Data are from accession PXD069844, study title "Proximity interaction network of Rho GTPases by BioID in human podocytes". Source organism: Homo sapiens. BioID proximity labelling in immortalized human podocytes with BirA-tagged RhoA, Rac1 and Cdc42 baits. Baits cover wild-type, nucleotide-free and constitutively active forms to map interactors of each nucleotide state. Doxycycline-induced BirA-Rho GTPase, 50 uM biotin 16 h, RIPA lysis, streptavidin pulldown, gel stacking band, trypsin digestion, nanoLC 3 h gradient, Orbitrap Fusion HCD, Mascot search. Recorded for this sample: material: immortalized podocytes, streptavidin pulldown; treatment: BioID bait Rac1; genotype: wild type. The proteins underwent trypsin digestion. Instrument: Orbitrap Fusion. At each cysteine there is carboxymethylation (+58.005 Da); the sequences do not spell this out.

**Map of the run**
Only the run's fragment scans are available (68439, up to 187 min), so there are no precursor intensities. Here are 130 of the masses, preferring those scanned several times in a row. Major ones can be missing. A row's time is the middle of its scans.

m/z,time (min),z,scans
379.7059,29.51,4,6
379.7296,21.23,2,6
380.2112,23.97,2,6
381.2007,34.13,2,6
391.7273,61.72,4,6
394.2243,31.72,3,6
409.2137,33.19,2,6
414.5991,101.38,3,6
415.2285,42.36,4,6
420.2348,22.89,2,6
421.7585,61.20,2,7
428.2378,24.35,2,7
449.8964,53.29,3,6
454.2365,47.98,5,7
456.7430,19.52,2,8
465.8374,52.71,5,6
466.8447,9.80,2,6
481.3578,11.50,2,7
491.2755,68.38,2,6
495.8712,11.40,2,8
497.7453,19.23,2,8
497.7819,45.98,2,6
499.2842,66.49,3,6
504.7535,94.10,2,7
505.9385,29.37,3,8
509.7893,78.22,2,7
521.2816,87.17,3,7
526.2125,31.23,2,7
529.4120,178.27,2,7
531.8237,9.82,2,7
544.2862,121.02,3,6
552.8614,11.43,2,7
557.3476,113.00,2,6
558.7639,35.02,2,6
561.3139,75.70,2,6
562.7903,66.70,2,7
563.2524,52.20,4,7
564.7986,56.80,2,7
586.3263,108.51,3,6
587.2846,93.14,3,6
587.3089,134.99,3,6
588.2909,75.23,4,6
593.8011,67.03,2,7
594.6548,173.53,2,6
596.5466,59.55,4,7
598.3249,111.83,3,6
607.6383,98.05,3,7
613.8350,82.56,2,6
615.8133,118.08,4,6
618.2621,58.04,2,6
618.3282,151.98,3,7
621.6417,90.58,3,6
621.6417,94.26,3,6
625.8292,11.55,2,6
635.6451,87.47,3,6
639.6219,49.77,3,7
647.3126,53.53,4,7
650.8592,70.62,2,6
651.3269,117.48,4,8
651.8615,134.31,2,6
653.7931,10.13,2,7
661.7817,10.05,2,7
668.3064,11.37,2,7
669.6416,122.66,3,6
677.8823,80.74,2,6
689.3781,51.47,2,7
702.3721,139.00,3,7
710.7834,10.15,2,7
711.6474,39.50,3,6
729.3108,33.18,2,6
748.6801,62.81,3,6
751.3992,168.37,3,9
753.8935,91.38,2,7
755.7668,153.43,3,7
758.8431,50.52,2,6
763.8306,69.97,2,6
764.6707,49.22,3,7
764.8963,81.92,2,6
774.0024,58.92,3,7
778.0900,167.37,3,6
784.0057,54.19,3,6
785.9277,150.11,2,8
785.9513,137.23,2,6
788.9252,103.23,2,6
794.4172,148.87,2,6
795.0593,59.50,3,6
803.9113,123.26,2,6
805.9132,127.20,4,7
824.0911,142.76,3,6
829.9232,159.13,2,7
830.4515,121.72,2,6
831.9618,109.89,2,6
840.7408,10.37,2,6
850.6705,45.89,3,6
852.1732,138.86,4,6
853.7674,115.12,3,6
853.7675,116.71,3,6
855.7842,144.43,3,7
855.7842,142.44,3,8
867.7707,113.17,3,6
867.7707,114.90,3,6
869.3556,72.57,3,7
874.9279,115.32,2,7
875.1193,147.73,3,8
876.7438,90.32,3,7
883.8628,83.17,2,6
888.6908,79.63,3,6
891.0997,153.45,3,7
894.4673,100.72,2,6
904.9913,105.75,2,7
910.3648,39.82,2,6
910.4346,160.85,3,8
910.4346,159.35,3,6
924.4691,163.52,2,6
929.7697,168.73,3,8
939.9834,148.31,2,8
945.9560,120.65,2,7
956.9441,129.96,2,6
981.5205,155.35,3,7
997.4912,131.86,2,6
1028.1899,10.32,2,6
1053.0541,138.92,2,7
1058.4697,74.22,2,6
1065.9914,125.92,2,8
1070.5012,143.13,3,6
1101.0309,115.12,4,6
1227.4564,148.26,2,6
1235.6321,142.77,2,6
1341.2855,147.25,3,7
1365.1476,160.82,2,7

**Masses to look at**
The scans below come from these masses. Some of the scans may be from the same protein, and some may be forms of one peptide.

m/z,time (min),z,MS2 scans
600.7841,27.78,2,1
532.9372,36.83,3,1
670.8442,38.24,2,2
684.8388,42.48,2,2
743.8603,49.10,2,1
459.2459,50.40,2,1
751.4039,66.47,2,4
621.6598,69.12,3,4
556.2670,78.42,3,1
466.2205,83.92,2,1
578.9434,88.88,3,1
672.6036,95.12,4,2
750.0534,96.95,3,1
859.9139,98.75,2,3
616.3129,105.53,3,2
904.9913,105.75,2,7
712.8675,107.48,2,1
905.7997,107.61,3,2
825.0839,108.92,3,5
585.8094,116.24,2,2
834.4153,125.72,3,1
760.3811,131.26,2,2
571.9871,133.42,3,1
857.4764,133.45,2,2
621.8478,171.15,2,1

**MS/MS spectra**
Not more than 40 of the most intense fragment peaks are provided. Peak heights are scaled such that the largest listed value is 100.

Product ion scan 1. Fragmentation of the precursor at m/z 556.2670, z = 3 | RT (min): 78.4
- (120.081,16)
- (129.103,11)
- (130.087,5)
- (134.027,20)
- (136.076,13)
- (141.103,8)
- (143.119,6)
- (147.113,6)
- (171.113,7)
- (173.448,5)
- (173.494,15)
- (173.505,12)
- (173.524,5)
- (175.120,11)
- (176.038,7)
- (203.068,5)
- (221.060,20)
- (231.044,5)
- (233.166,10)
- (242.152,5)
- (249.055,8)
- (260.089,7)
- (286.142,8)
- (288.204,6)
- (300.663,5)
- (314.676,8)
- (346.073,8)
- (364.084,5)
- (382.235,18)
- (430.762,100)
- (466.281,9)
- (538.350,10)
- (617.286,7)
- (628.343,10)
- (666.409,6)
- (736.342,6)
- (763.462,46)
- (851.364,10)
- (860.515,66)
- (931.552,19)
Putative IDs:
1) CSDSDGLAPPQHLIR: near certain
Protein: Cellular tumor antigen p53 (TP53, P04637)
Matched peaks: y1 = 175.120, y2 = 288.204, y4 = 538.350, y5 = 666.409, y6 = 763.462, y6++ = 382.235, y7 = 860.515, y7++ = 430.762, y8 = 931.552, y8++ = 466.281, b2 = 249.055, b3 = 364.084, b2-H2O = 231.044, b3-H2O = 346.073, a1 = 134.027, a2 = 221.060, GL-CO internal = 143.119, GL internal = 171.113, SD internal = 203.068, GLA internal = 242.152, SDG internal = 260.089, DGL internal = 286.142

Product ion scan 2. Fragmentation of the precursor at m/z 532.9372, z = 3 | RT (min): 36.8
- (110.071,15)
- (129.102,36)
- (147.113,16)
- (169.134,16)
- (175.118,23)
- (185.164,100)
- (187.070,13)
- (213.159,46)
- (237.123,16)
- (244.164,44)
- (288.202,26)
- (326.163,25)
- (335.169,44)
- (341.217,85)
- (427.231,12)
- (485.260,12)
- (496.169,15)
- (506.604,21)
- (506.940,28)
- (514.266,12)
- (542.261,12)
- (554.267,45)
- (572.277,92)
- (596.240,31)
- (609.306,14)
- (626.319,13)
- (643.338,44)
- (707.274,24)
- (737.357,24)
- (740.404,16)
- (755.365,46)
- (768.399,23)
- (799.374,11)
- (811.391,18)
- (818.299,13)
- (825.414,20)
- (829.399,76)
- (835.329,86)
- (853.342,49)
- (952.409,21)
Putative IDs:
1) SRSPGSPVGEGTGSPPK: near certain
Protein: Alpha-adducin (ADD1, P35611)
Matched peaks: y1 = 147.113, y2 = 244.164, y3 = 341.217, y7 = 643.338, y9 = 829.399, b6 = 572.277, b7++ = 335.169, b8 = 768.399, b9 = 825.414, y1-H2O = 129.102, y7-NH3 = 626.319, y9-H2O = 811.391, b6-H2O = 554.267, b7-H2O++ = 326.163, a8 = 740.404, GE internal = 187.070

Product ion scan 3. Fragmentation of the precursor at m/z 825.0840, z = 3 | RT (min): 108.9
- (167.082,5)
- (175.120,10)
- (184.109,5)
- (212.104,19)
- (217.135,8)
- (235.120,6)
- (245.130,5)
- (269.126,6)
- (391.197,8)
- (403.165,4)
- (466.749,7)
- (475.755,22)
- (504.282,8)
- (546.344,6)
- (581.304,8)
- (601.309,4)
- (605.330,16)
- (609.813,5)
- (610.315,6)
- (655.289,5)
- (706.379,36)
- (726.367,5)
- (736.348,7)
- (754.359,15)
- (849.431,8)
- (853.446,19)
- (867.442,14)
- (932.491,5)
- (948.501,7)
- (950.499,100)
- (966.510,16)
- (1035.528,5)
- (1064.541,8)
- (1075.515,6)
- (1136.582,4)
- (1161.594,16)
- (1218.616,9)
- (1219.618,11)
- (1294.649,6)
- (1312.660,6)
Putative IDs:
1) EYQPHVIVSTTGPNPFTTLTDR: near certain
Protein: Alpha-adducin (ADD1, P35611)
Matched peaks: y1 = 175.120, y3 = 391.197, y4 = 504.282, y5 = 605.330, y6 = 706.379, y7 = 853.446, y8 = 950.499, y8++ = 475.755, y9 = 1064.541, y10 = 1161.594, y10++ = 581.304, y11 = 1218.616, y11++ = 609.813, b5 = 655.289, b6 = 754.359, b7 = 867.442, b8 = 966.510, b12 = 1312.660, y8-H2O = 932.491, y8-H2O++ = 466.749, b3-H2O = 403.165, b6-H2O = 736.348, b7-H2O = 849.431, b8-H2O = 948.501, b9-H2O = 1035.528, b10-H2O = 1136.582, b12-H2O = 1294.649, a6 = 726.367, PN-CO internal = 184.109, PN internal = 212.104, PF-CO internal = 217.135, PH internal = 235.120, PF internal = 245.130, GPN internal = 269.126, PHVIV internal = 546.344, y11++ isotope = 610.315, y11 isotope = 1219.618

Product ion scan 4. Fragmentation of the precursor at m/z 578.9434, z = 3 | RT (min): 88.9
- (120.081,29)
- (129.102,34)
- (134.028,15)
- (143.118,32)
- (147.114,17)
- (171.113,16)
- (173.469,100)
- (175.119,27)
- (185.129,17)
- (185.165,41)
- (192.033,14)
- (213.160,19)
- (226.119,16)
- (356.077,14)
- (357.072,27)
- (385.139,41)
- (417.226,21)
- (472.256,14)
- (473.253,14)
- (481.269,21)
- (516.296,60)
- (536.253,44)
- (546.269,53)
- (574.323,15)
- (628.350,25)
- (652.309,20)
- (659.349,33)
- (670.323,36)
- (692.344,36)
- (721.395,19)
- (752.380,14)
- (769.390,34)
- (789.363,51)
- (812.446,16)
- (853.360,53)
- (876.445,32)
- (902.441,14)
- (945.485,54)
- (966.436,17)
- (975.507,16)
Putative IDs:
1) TAGPQSQVLCGVVM[Oxidation]DR: very likely
Protein: Alpha-adducin (ADD1, P35611)
Matched peaks: y1 = 175.119, y4 = 536.253, y6 = 692.344, y7 = 853.360, y8 = 966.436, b7 = 670.323, b8 = 769.390, y4-CH4SO = 472.256, y6-CH4SO = 628.350, y7-CH4SO = 789.363, y8-CH4SO = 902.441, b7-H2O = 652.309, AGP internal = 226.119

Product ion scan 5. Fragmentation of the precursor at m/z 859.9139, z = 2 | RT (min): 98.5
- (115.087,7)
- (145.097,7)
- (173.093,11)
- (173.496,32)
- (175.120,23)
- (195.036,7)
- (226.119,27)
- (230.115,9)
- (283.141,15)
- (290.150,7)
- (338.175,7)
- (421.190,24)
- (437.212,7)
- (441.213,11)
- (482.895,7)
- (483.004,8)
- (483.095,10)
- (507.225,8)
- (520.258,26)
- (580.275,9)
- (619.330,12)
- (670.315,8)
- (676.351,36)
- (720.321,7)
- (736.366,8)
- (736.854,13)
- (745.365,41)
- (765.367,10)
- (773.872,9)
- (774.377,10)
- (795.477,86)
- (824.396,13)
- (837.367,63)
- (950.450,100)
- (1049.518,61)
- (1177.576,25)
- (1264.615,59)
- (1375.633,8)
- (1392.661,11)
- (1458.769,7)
Relative to scan 4, the neutral mass is about 16.00 Da lighter. Shared peaks include that scan's b7 and y1. Shifted by that mass: that scan's y4 to 520.258, y6 to 676.351, y7 to 837.367, y8 to 950.450.
Putative IDs:
1) TAGPQSQVLCGVVMDR: near certain
Protein: Alpha-adducin (ADD1, P35611)
Matched peaks: y1 = 175.120, y2 = 290.150, y3 = 421.190, y4 = 520.258, y5 = 619.330, y6 = 676.351, y7 = 837.367, y8 = 950.450, y9 = 1049.518, y10 = 1177.576, y11 = 1264.615, y12 = 1392.661, y13++ = 745.365, y14++ = 773.872, b2 = 173.093, b3 = 230.115, b7 = 670.315, y12-NH3 = 1375.633, y13-H2O++ = 736.366, y13-NH3++ = 736.854, y14-NH3++ = 765.367, b5-H2O = 437.212, a2 = 145.097, PQ internal = 226.119, GPQ internal = 283.141, PQSQ internal = 441.213, y14++ isotope = 774.377

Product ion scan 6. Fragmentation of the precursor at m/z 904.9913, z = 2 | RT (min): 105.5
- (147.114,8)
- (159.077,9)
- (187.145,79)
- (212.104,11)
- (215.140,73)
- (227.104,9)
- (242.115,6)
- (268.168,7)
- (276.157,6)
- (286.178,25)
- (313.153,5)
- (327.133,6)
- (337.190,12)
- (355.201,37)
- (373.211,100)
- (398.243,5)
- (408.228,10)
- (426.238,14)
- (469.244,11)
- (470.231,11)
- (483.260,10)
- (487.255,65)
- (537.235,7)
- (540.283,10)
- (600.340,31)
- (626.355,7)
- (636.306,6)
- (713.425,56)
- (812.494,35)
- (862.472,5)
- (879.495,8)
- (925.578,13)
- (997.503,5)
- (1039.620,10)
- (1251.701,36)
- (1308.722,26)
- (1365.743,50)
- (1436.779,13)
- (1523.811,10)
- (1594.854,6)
Putative IDs:
1) TLASAGGPDNLVLLNPEK: near certain
Protein: Alpha-adducin (ADD1, P35611)
Matched peaks: y1 = 147.114, y2 = 276.157, y4 = 487.255, y5 = 600.340, y6 = 713.425, y7 = 812.494, y8 = 925.578, y9 = 1039.620, y11 = 1251.701, y11++ = 626.355, y12 = 1308.722, y13 = 1365.743, y15 = 1523.811, y16 = 1594.854, b2 = 215.140, b3 = 286.178, b4 = 373.211, b11 = 997.503, b15 = 1436.779, y4-H2O = 469.244, y4-NH3 = 470.231, b3-H2O = 268.168, b4-H2O = 355.201, b5-H2O = 426.238, b6-H2O = 483.260, b7-H2O = 540.283, a2 = 187.145, AS internal = 159.077, NP internal = 212.104, PE internal = 227.104, PDN internal = 327.133

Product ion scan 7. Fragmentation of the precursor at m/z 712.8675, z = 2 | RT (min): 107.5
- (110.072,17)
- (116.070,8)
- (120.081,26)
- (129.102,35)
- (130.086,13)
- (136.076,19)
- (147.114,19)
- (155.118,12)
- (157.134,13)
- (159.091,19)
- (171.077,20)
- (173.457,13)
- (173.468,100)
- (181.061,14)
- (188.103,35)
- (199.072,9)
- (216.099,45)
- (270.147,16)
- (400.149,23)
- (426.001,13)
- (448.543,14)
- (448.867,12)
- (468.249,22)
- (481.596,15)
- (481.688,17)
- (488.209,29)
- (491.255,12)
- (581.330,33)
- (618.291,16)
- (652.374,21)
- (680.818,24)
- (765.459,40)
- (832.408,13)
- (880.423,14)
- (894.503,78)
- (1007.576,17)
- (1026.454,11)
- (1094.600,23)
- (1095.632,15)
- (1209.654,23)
Putative IDs:
1) NTDSIELALSYAK: near certain
Protein: Rho GTPase-activating protein 29 (ARHGAP29, Q52LW3)
Matched peaks: y1 = 147.114, y4 = 468.249, y5 = 581.330, y6 = 652.374, y7 = 765.459, y8 = 894.503, y9 = 1007.576, y10 = 1094.600, y11 = 1209.654, b2 = 216.099, y1-H2O = 129.102, y1-NH3 = 130.086, b2-NH3 = 199.072, b4-H2O = 400.149, a2 = 188.103, imm Y = 136.076

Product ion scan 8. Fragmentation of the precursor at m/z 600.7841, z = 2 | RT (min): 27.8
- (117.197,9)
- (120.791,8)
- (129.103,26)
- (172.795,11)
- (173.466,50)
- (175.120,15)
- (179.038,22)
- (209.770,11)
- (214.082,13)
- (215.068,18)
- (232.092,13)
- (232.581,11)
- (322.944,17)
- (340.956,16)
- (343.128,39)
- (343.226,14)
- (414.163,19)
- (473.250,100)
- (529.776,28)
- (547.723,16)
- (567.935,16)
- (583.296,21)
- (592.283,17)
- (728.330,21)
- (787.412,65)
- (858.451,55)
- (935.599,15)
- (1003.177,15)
Putative IDs:
1) [Formyl]-DAQAGKEPGGSR: toss-up
Protein: Cellular tumor antigen p53 (TP53, P04637), if the peptide is right
Matched peaks: y1 = 175.120, y5 = 473.250, y8 = 787.412, y9 = 858.451, b2 = 215.068, b3 = 343.128, b4 = 414.163, b7 = 728.330

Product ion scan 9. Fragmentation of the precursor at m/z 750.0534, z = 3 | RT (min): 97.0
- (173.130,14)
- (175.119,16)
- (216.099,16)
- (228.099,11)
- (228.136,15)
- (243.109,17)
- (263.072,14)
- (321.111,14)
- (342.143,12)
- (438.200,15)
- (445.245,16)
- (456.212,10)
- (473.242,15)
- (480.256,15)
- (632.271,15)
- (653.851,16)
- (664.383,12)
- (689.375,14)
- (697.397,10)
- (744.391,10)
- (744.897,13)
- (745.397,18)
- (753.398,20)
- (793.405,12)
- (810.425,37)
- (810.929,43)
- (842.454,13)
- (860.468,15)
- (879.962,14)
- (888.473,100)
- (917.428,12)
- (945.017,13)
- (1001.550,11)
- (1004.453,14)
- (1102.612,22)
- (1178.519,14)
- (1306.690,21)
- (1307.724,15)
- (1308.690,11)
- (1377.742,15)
Putative IDs:
1) GSTNLGVNQAGFTLHSAIYAAR: near certain
Protein: Alpha-adducin (ADD1, P35611)
Matched peaks: y1 = 175.119, y4 = 480.256, y6 = 664.383, y8 = 888.473, y9 = 1001.550, y10 = 1102.612, y12 = 1306.690, y12++ = 653.851, y13 = 1377.742, y13++ = 689.375, y14++ = 753.398, y15++ = 810.425, y18++ = 945.017, b5 = 473.242, y14-NH3++ = 744.897, y17-NH3++ = 879.962, b3-H2O = 228.099, b4-H2O = 342.143, b5-NH3 = 456.212, a5 = 445.245, precursor-NH3+++ = 744.391, TN internal = 216.099, NL internal = 228.136, NQ internal = 243.109, y14-NH3++ isotope = 745.397, y15++ isotope = 810.929

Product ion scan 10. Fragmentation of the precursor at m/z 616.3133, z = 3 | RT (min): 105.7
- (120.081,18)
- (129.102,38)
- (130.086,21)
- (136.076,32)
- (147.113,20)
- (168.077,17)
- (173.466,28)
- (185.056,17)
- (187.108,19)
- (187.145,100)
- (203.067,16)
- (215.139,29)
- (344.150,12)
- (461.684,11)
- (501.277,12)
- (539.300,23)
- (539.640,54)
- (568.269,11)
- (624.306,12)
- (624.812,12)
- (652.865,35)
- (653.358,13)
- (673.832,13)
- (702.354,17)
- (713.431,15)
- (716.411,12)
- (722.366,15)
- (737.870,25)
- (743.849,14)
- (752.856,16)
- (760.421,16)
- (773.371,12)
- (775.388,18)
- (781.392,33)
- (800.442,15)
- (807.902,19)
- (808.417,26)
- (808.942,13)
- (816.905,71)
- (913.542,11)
Putative IDs:
1) TLASAGGPDNLVLLNPEK and a calcium ion in place of two protons (+37.947 Da), position not fixed by the fragments: toss-up
Protein: Alpha-adducin (ADD1, P35611), if the peptide is right
Matched peaks: y1 = 147.113, y3++ = 187.108, y6 = 713.431, y12++ = 673.832, y13++ = 702.354, y14++ = 737.870, y15++ = 781.392, y16++ = 816.905, b2 = 215.139, b6 = 501.277, y1-H2O = 129.102, y1-NH3 = 130.086, y16-H2O++ = 807.902, a2 = 187.145

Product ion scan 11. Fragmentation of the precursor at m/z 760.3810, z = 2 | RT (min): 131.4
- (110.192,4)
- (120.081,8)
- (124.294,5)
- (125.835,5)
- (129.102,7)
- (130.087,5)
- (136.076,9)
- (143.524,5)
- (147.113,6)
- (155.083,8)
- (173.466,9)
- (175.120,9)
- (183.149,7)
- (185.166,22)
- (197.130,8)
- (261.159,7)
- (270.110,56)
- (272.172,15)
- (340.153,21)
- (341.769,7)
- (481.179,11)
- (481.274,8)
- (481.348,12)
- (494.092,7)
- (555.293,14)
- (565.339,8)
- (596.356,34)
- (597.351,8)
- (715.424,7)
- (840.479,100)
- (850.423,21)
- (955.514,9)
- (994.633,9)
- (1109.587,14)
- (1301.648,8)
Putative IDs:
1) [Gln->pyro-Glu]-QIDAPGDPFPLNPR: near certain
Protein: Pre-rRNA-processing protein TSR1 homolog (TSR1, Q2NL82)
Matched peaks: y1 = 175.120, y2 = 272.172, y5 = 596.356, y7 = 840.479, y8 = 955.514, y10 = 1109.587, y10++ = 555.293, b3 = 340.153, a2 = 197.130, PG internal = 155.083, PGD internal = 270.110, imm F = 120.081

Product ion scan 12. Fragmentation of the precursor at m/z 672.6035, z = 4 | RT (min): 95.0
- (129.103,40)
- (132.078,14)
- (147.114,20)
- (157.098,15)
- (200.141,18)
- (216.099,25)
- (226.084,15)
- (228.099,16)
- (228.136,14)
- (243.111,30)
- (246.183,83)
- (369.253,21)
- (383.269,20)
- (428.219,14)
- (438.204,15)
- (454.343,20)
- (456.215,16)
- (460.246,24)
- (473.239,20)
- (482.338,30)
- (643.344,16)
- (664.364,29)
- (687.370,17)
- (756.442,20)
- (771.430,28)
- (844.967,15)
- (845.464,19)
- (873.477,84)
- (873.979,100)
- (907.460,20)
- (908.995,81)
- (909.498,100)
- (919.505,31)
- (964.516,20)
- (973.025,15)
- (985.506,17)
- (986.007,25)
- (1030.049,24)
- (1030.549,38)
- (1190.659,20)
Relative to scan 9, this peptide measures about 439.25 Da heavier. Shared peaks include that scan's b5. Shifted by that mass, divided by the ion's charge: that scan's y4 to 919.505 (y8 here), y12++ to 873.477 (y16++ here), y13++ to 908.995 (y17++ here), y14++ to 973.025 (y18++ here), y15++ to 1030.049 (y19++ here).
Putative IDs:
1) GSTNLGVNQAGFTLHSAIYAARPDVK: near certain
Protein: Alpha-adducin (ADD1, P35611)
Matched peaks: y1 = 147.114, y2 = 246.183, y7 = 756.442, y8 = 919.505, y11 = 1190.659, y12++ = 664.364, y14++ = 771.430, y15++ = 844.967, y16++ = 873.477, y17++ = 908.995, y18++ = 973.025, y19++ = 1030.049, b5 = 473.239, y1-H2O = 129.103, y18-NH3++ = 964.516, b3-H2O = 228.099, b5-NH3 = 456.215, GV internal = 157.098, NL-CO internal = 200.141, TN internal = 216.099, NL internal = 228.136, NQ internal = 243.111, y15++ isotope = 845.464, y16++ isotope = 873.979, y17++ isotope = 909.498, y19++ isotope = 1030.549

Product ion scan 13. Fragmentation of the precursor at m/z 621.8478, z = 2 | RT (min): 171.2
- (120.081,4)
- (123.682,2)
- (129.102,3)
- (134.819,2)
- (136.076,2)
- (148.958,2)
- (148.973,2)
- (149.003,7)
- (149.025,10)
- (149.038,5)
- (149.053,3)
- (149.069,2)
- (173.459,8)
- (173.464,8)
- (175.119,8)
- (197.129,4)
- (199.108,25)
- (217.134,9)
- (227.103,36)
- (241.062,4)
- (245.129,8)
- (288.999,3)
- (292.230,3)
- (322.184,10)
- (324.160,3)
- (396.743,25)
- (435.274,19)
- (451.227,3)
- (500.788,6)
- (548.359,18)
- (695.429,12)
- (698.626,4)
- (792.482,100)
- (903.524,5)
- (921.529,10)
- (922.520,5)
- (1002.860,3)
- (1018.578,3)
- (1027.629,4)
Putative IDs:
1) [Gln->pyro-Glu]-QLPEPFILFR: near certain
Protein: Rho GTPase-activating protein 29 (ARHGAP29, Q52LW3)
Matched peaks: y1 = 175.119, y3 = 435.274, y4 = 548.359, y5 = 695.429, y6 = 792.482, y6++ = 396.743, y7 = 921.529, y8 = 1018.578, b3 = 322.184, b4 = 451.227, y7-H2O = 903.524, y8-H2O++ = 500.788, a2 = 197.129, PE-CO internal = 199.108, PF-CO internal = 217.134, PE internal = 227.103, PF internal = 245.129, PEP internal = 324.160, imm F = 120.081

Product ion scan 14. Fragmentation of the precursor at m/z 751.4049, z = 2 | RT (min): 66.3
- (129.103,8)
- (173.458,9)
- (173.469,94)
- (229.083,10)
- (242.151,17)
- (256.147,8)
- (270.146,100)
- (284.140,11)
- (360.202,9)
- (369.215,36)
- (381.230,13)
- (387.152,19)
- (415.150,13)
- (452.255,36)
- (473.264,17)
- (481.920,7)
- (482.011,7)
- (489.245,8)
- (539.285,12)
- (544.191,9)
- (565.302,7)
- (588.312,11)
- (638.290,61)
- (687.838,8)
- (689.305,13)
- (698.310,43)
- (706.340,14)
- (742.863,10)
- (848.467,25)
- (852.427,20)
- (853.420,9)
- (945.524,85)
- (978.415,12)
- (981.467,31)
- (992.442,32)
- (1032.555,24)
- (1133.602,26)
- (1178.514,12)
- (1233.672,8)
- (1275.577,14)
Putative IDs:
1) [Formyl]-AAVVTSPPPTTAPHK: likely
Protein: Alpha-adducin (ADD1, P35611), if the peptide is right
Matched peaks: y3 = 381.230, y9 = 945.524, y9++ = 473.264, y10 = 1032.555, y11 = 1133.602, b3 = 270.146, b4 = 369.215, b9 = 848.467, y1-H2O = 129.103, b5-H2O = 452.255, b6-H2O = 539.285, a3 = 242.151, PPPTTA internal = 565.302

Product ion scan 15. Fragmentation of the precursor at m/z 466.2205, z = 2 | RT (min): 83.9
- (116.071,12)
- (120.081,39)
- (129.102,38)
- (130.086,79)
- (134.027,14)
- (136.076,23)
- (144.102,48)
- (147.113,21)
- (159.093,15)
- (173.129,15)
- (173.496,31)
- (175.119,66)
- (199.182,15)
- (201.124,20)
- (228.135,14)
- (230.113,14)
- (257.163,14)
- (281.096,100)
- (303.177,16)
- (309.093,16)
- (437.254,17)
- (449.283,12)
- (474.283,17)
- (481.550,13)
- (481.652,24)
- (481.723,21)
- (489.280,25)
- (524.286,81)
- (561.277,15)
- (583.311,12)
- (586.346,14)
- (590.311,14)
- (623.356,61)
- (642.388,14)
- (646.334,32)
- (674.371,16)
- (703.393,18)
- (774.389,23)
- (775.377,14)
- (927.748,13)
Putative IDs:
1) CFVSYVR: very likely
Protein: Probable ATP-dependent RNA helicase DDX10 (DDX10, Q13206)
Matched peaks: y1 = 175.119, y3 = 437.254, y4 = 524.286, y5 = 623.356, b2 = 309.093, y2-NH3 = 257.163, y5-H2O++ = 303.177, a1 = 134.027, a2 = 281.096, imm F = 120.081, imm Y = 136.076

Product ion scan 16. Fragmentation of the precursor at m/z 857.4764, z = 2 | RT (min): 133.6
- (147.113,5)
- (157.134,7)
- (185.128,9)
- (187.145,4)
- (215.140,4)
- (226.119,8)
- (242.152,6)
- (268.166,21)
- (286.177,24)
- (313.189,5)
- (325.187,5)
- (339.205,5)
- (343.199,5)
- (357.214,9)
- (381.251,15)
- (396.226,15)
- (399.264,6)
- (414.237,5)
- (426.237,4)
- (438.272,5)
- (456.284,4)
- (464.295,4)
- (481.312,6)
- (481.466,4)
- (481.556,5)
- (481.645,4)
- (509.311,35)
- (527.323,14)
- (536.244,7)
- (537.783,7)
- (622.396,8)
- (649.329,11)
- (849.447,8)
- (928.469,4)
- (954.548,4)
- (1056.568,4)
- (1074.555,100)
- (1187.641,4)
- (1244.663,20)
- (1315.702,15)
Putative IDs:
1) AITIAGIPQSIIECVK: near certain
Protein: Poly(rC)-binding protein 2 (PCBP2, Q15366)
Matched peaks: y1 = 147.113, y4 = 536.244, y5 = 649.329, y7 = 849.447, y9 = 1074.555, y9++ = 537.783, y10 = 1187.641, y11 = 1244.663, y12 = 1315.702, b2 = 185.128, b3 = 286.177, b4 = 399.264, b6 = 527.323, b3-H2O = 268.166, b4-H2O = 381.251, b6-H2O = 509.311, b7-H2O = 622.396, a2 = 157.134, IT-CO internal = 187.145, IT internal = 215.140, PQ internal = 226.119, IAG internal = 242.152, IPQ internal = 339.205, TIAG internal = 343.199, GIPQ internal = 396.226, IPQS internal = 426.237

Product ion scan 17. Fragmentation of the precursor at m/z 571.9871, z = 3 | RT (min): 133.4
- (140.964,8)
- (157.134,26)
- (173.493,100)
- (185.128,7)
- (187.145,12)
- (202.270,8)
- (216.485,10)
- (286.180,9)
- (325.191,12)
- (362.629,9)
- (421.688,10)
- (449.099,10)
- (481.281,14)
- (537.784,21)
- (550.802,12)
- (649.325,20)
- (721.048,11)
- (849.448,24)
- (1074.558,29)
Same neutral mass as scan 16, in a different charge state and at about the same time. Recurring here: scan 16's b2, b3, y5, y7, y9 and y9++.
Putative IDs:
1) AITIAGIPQSIIECVK: very likely
Protein: Poly(rC)-binding protein 2 (PCBP2, Q15366)
Matched peaks: y5 = 649.325, y7 = 849.448, y9 = 1074.558, y9++ = 537.784, b2 = 185.128, b3 = 286.180, a2 = 157.134

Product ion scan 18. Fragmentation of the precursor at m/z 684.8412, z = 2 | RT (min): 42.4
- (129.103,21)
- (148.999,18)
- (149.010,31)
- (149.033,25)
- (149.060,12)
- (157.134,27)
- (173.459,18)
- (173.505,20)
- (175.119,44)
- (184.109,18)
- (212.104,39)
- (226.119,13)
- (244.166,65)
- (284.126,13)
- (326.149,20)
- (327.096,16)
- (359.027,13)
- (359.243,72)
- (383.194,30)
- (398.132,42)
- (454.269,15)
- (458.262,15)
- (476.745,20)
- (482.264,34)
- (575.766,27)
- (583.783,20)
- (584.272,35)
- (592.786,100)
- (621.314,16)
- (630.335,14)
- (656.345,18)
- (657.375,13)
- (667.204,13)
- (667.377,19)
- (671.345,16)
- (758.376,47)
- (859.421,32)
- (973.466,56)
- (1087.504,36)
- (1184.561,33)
Putative IDs:
1) ALPNNTSS[Formyl]SPQPK: toss-up
2) ALPNNTSSS[Formyl]PQPK: toss-up
Protein: Cellular tumor antigen p53 (TP53, P04637), if the peptide is right
Matched peaks (best match): y2 = 244.166, y6 = 671.345, y7 = 758.376, y8 = 859.421, y9 = 973.466, y10 = 1087.504, y11 = 1184.561, y11++ = 592.786, y1-H2O = 129.103, y11-H2O++ = 583.783, y11-NH3++ = 584.272, a2 = 157.134, PN-CO internal = 184.109, PN internal = 212.104, PQ internal = 226.119, PNN internal = 326.149

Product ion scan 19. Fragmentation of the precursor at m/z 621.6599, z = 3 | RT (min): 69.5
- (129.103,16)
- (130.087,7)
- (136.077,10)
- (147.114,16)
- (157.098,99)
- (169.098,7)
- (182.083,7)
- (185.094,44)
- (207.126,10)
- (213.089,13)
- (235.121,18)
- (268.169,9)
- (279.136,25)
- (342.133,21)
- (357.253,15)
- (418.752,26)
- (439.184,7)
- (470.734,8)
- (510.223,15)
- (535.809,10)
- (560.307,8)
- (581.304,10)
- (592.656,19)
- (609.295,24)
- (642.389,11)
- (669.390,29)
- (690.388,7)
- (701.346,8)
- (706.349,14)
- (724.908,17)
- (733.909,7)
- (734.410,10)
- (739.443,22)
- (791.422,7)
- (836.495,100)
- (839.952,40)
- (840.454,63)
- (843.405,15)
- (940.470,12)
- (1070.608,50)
Putative IDs:
1) SPPDQ[Deamidated]PAVPHPPPSTPIK: near certain
Protein: Alpha-adducin (ADD1, P35611)
Matched peaks: y1 = 147.114, y3 = 357.253, y6 = 642.389, y7 = 739.443, y8 = 836.495, y8++ = 418.752, y10 = 1070.608, y10++ = 535.809, y13++ = 669.390, y14++ = 733.909, y15++ = 791.422, y16++ = 839.952, y16+++ = 560.307, y17+++ = 592.656, b2 = 185.094, y1-H2O = 129.103, y1-NH3 = 130.087, y14-H2O++ = 724.908, a2 = 157.098, PA internal = 169.098, PH-CO internal = 207.126, PD internal = 213.089, PH internal = 235.121, PAV internal = 268.169, PDQ[Deamidated] internal = 342.133, PPDQ[Deamidated] internal = 439.184, PDQ[Deamidated]PA internal = 510.223, PDQ[Deamidated]PAV internal = 609.295, y14++ isotope = 734.410, y16++ isotope = 840.454

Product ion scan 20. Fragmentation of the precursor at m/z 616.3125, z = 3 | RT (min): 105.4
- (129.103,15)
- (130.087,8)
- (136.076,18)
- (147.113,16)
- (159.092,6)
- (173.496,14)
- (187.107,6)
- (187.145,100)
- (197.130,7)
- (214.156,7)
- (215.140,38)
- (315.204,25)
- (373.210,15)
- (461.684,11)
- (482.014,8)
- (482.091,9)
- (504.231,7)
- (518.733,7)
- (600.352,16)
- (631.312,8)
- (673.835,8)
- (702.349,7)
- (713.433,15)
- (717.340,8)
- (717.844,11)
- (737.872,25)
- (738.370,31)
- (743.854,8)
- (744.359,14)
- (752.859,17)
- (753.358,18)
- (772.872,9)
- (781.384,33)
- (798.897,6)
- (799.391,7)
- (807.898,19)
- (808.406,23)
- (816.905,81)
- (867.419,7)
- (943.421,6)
Putative IDs:
1) TLASAGGPDNLVLLNPEK plus a calcium ion in place of two protons (+37.947 Da), site not determined: toss-up
Protein: Alpha-adducin (ADD1, P35611), if the peptide is right
Matched peaks: y1 = 147.113, y3++ = 187.107, y6 = 713.433, y12++ = 673.835, y13++ = 702.349, y14++ = 737.872, y15++ = 781.384, y16++ = 816.905, b2 = 215.140, b4 = 373.210, y1-H2O = 129.103, y1-NH3 = 130.087, y15-NH3++ = 772.872, y16-H2O++ = 807.898, b2-H2O = 197.130, a2 = 187.145, y14++ isotope = 738.370, y16-H2O++ isotope = 808.406

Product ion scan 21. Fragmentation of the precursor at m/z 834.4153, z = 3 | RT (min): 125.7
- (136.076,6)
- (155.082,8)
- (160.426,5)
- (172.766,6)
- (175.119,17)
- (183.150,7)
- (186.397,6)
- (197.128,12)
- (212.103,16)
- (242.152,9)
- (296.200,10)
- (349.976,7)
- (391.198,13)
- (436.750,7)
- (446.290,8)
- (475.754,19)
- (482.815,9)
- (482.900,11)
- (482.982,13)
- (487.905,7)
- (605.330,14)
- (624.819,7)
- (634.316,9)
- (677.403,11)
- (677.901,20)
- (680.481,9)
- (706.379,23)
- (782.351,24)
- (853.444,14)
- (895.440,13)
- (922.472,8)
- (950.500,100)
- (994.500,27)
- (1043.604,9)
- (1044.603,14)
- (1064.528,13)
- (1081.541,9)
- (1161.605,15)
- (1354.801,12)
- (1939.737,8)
Against scan 3, this peptide measures about 27.99 Da heavier. The peaks in common include scan 3's y3, y5, y6, y7, y8, y8++, y9 and y10. Moved by the same mass: that scan's b6 to 782.351, b7 to 895.440, b8 to 994.500.
Putative IDs:
1) [Formyl]-EYQPHVIVSTTGPNPFTTLTDR: very likely
Protein: Alpha-adducin (ADD1, P35611)
Matched peaks: y1 = 175.119, y3 = 391.198, y5 = 605.330, y6 = 706.379, y7 = 853.444, y8 = 950.500, y8++ = 475.754, y9 = 1064.528, y10 = 1161.605, b6 = 782.351, b7 = 895.440, b8 = 994.500, b9 = 1081.541, GP internal = 155.082, PN internal = 212.103, imm Y = 136.076

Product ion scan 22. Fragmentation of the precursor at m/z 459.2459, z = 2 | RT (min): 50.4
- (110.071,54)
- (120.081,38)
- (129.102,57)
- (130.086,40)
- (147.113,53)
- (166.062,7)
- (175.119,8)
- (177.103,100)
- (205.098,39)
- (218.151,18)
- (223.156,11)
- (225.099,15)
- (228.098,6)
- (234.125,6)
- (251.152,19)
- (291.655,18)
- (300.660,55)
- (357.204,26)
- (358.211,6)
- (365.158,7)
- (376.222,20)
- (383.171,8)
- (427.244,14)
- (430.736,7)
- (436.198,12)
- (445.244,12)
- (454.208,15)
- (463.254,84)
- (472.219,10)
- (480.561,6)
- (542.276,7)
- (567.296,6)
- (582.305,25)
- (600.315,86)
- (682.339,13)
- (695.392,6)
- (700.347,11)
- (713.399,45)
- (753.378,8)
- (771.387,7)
Putative IDs:
1) GFLHSGTAK: near certain
Protein: Cellular tumor antigen p53 (TP53, P04637)
Matched peaks: y1 = 147.113, y2 = 218.151, y4 = 376.222, y5 = 463.254, y6 = 600.315, y6++ = 300.660, y7 = 713.399, y7++ = 357.204, y8++ = 430.736, b2 = 205.098, b5 = 542.276, b7 = 700.347, b8 = 771.387, y1-H2O = 129.102, y1-NH3 = 130.086, y4-H2O = 358.211, y5-H2O = 445.244, y6-H2O = 582.305, y6-H2O++ = 291.655, y7-H2O = 695.392, b7-H2O = 682.339, b8-H2O = 753.378, a2 = 177.103, LH-CO internal = 223.156, HS internal = 225.099, LH internal = 251.152, HSGT internal = 383.171, imm H = 110.071, imm F = 120.081

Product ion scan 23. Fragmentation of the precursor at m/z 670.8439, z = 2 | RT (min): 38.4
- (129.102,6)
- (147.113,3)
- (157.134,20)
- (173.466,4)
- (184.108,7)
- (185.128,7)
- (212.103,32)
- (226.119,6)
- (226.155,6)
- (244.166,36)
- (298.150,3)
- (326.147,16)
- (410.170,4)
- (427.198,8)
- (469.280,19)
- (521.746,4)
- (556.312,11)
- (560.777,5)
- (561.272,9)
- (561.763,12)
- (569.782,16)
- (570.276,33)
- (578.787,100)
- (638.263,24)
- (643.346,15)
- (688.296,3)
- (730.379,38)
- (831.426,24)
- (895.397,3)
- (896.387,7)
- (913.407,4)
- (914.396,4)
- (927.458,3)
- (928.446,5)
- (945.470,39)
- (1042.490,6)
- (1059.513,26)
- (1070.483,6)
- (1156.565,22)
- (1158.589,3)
Putative IDs:
1) ALPNNTSSSPQPK: near certain
Protein: Cellular tumor antigen p53 (TP53, P04637)
Matched peaks: y1 = 147.113, y2 = 244.166, y4 = 469.280, y5 = 556.312, y6 = 643.346, y7 = 730.379, y8 = 831.426, y9 = 945.470, y10 = 1059.513, y11 = 1156.565, y11++ = 578.787, b2 = 185.128, y1-H2O = 129.102, y2-H2O = 226.155, y9-H2O = 927.458, y9-NH3 = 928.446, y10-NH3 = 1042.490, y10-NH3++ = 521.746, y11-H2O++ = 569.782, y11-NH3++ = 570.276, a2 = 157.134, PN-CO internal = 184.108, PN internal = 212.103, PQ internal = 226.119, PNN internal = 326.147, PNNT internal = 427.198

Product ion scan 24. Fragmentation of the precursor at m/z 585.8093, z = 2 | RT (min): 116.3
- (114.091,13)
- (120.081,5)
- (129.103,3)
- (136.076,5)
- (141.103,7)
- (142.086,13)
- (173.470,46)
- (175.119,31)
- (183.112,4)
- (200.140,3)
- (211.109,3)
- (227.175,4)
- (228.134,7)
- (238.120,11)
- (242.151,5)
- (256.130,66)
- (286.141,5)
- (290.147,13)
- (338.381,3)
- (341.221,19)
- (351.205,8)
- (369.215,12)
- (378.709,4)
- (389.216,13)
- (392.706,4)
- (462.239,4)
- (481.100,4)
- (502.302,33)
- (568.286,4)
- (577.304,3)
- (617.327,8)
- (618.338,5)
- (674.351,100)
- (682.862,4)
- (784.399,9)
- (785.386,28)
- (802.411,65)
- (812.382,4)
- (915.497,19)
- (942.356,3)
Putative IDs:
1) [Formyl]-INLQGDIVDR: very likely
Protein: Alpha-adducin (ADD1, P35611)
Matched peaks: y1 = 175.119, y2 = 290.147, y3 = 389.216, y4 = 502.302, y5 = 617.327, y6 = 674.351, y7 = 802.411, y8 = 915.497, b1 = 142.086, b2 = 256.130, b3 = 369.215, y7-H2O = 784.399, y7-NH3 = 785.386, y7-H2O++ = 392.706, b2-H2O = 238.120, b3-H2O = 351.205, a1 = 114.091, a2 = 228.134, a3 = 341.221, precursor-NH3++ = 577.304, LQ internal = 242.151, GDI internal = 286.141

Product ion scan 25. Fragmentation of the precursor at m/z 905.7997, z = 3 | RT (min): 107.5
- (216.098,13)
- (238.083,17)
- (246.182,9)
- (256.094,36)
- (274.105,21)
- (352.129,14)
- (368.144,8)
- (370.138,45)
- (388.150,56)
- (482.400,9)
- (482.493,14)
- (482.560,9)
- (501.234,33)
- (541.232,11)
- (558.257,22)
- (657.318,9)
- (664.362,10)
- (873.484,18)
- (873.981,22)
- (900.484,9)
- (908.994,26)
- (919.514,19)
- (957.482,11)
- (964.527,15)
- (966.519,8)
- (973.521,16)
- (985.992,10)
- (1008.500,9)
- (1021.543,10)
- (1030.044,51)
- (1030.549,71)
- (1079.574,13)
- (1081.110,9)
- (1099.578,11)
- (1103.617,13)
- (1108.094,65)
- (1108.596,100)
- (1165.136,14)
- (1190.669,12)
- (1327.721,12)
Putative IDs:
1) [Formyl]-GSTNLGVNQAGFTLHSAIYAARPDVK: toss-up
Protein: Alpha-adducin (ADD1, P35611), if the peptide is right
Matched peaks: y2 = 246.182, y8 = 919.514, y10 = 1103.617, y11 = 1190.669, y12 = 1327.721, y12++ = 664.362, y16++ = 873.484, y17++ = 908.994, y19++ = 1030.044, y20++ = 1079.574, y21++ = 1108.094, b3 = 274.105, b4 = 388.150, b5 = 501.234, b6 = 558.257, b7 = 657.318, y17-NH3++ = 900.484, y18-NH3++ = 964.527, y19-NH3++ = 1021.543, y21-NH3++ = 1099.578, b3-H2O = 256.094, b4-H2O = 370.138, b6-NH3 = 541.232, TN internal = 216.098, y16++ isotope = 873.981, y19++ isotope = 1030.549, y21++ isotope = 1108.596

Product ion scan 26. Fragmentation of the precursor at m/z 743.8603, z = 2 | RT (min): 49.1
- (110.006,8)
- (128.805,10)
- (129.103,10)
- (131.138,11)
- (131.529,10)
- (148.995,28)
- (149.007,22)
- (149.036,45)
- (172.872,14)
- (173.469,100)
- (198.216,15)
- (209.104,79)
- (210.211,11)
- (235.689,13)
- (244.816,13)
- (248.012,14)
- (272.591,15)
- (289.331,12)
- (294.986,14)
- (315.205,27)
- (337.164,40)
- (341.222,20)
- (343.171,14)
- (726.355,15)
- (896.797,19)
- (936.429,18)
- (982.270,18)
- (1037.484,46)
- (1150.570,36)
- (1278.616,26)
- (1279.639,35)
Putative IDs:
1) AHQITDESLESTR: very likely
Protein: Synaptosomal-associated protein 23 (SNAP23, O00161)
Matched peaks: y8 = 936.429, y9 = 1037.484, y10 = 1150.570, y11 = 1278.616, b2 = 209.104, b3 = 337.164

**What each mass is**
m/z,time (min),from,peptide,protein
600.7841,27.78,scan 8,[Formyl]-DAQAGKEPGGSR (only a guess),"TP53, if the peptide is right"
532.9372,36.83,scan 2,SRSPGSPVGEGTGSPPK,ADD1
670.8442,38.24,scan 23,ALPNNTSSSPQPK,TP53
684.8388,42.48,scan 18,ALPNNTSS[Formyl]SPQPK (only a guess),"TP53, if the peptide is right"
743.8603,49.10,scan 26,AHQITDESLESTR,SNAP23
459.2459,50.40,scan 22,GFLHSGTAK,TP53
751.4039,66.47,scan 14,[Formyl]-AAVVTSPPPTTAPHK (uncertain),"ADD1, if the peptide is right"
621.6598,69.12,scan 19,SPPDQ[Deamidated]PAVPHPPPSTPIK,ADD1
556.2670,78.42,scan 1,CSDSDGLAPPQHLIR,TP53
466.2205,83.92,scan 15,CFVSYVR,DDX10
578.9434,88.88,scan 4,TAGPQSQVLCGVVM[Oxidation]DR,ADD1
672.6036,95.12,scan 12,GSTNLGVNQAGFTLHSAIYAARPDVK,ADD1
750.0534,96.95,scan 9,GSTNLGVNQAGFTLHSAIYAAR,ADD1
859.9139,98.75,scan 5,TAGPQSQVLCGVVMDR,ADD1
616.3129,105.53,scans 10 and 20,"TLASAGGPDNLVLLNPEK plus a calcium ion in place of two protons (+37.947 Da), site not determined (only a guess)","ADD1, if the peptide is right"
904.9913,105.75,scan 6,TLASAGGPDNLVLLNPEK,ADD1
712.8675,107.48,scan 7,NTDSIELALSYAK,ARHGAP29
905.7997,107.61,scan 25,[Formyl]-GSTNLGVNQAGFTLHSAIYAARPDVK (only a guess),"ADD1, if the peptide is right"
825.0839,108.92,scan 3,EYQPHVIVSTTGPNPFTTLTDR,ADD1
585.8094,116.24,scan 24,[Formyl]-INLQGDIVDR,ADD1
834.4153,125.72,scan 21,[Formyl]-EYQPHVIVSTTGPNPFTTLTDR,ADD1
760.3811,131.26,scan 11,[Gln->pyro-Glu]-QIDAPGDPFPLNPR,TSR1
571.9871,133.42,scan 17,AITIAGIPQSIIECVK,PCBP2
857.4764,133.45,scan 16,AITIAGIPQSIIECVK,PCBP2
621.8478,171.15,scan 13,[Gln->pyro-Glu]-QLPEPFILFR,ARHGAP29

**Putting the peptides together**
- Scans 1, 22 and 23: 3 peptides of Cellular tumor antigen p53 (TP53, P04637). These scans cover residues 112-120, 182-196 and 307-319 of its 393 residues. Scans 8 and 18 may belong here too.
- Scans 2, 3, 4, 5, 6, 9, 12, 19, 21 and 24: 8 peptides of Alpha-adducin (ADD1, P35611). These scans cover residues 200-235, 331-348, 353-369, 516-531, 549-570 and 600-617 of its 737 residues. Scans 10, 14, 20 and 25 may belong here too.
- Scans 7 and 13: 2 peptides of Rho GTPase-activating protein 29 (ARHGAP29, Q52LW3). These scans cover residues 201-213 and 749-758 of its 1261 residues.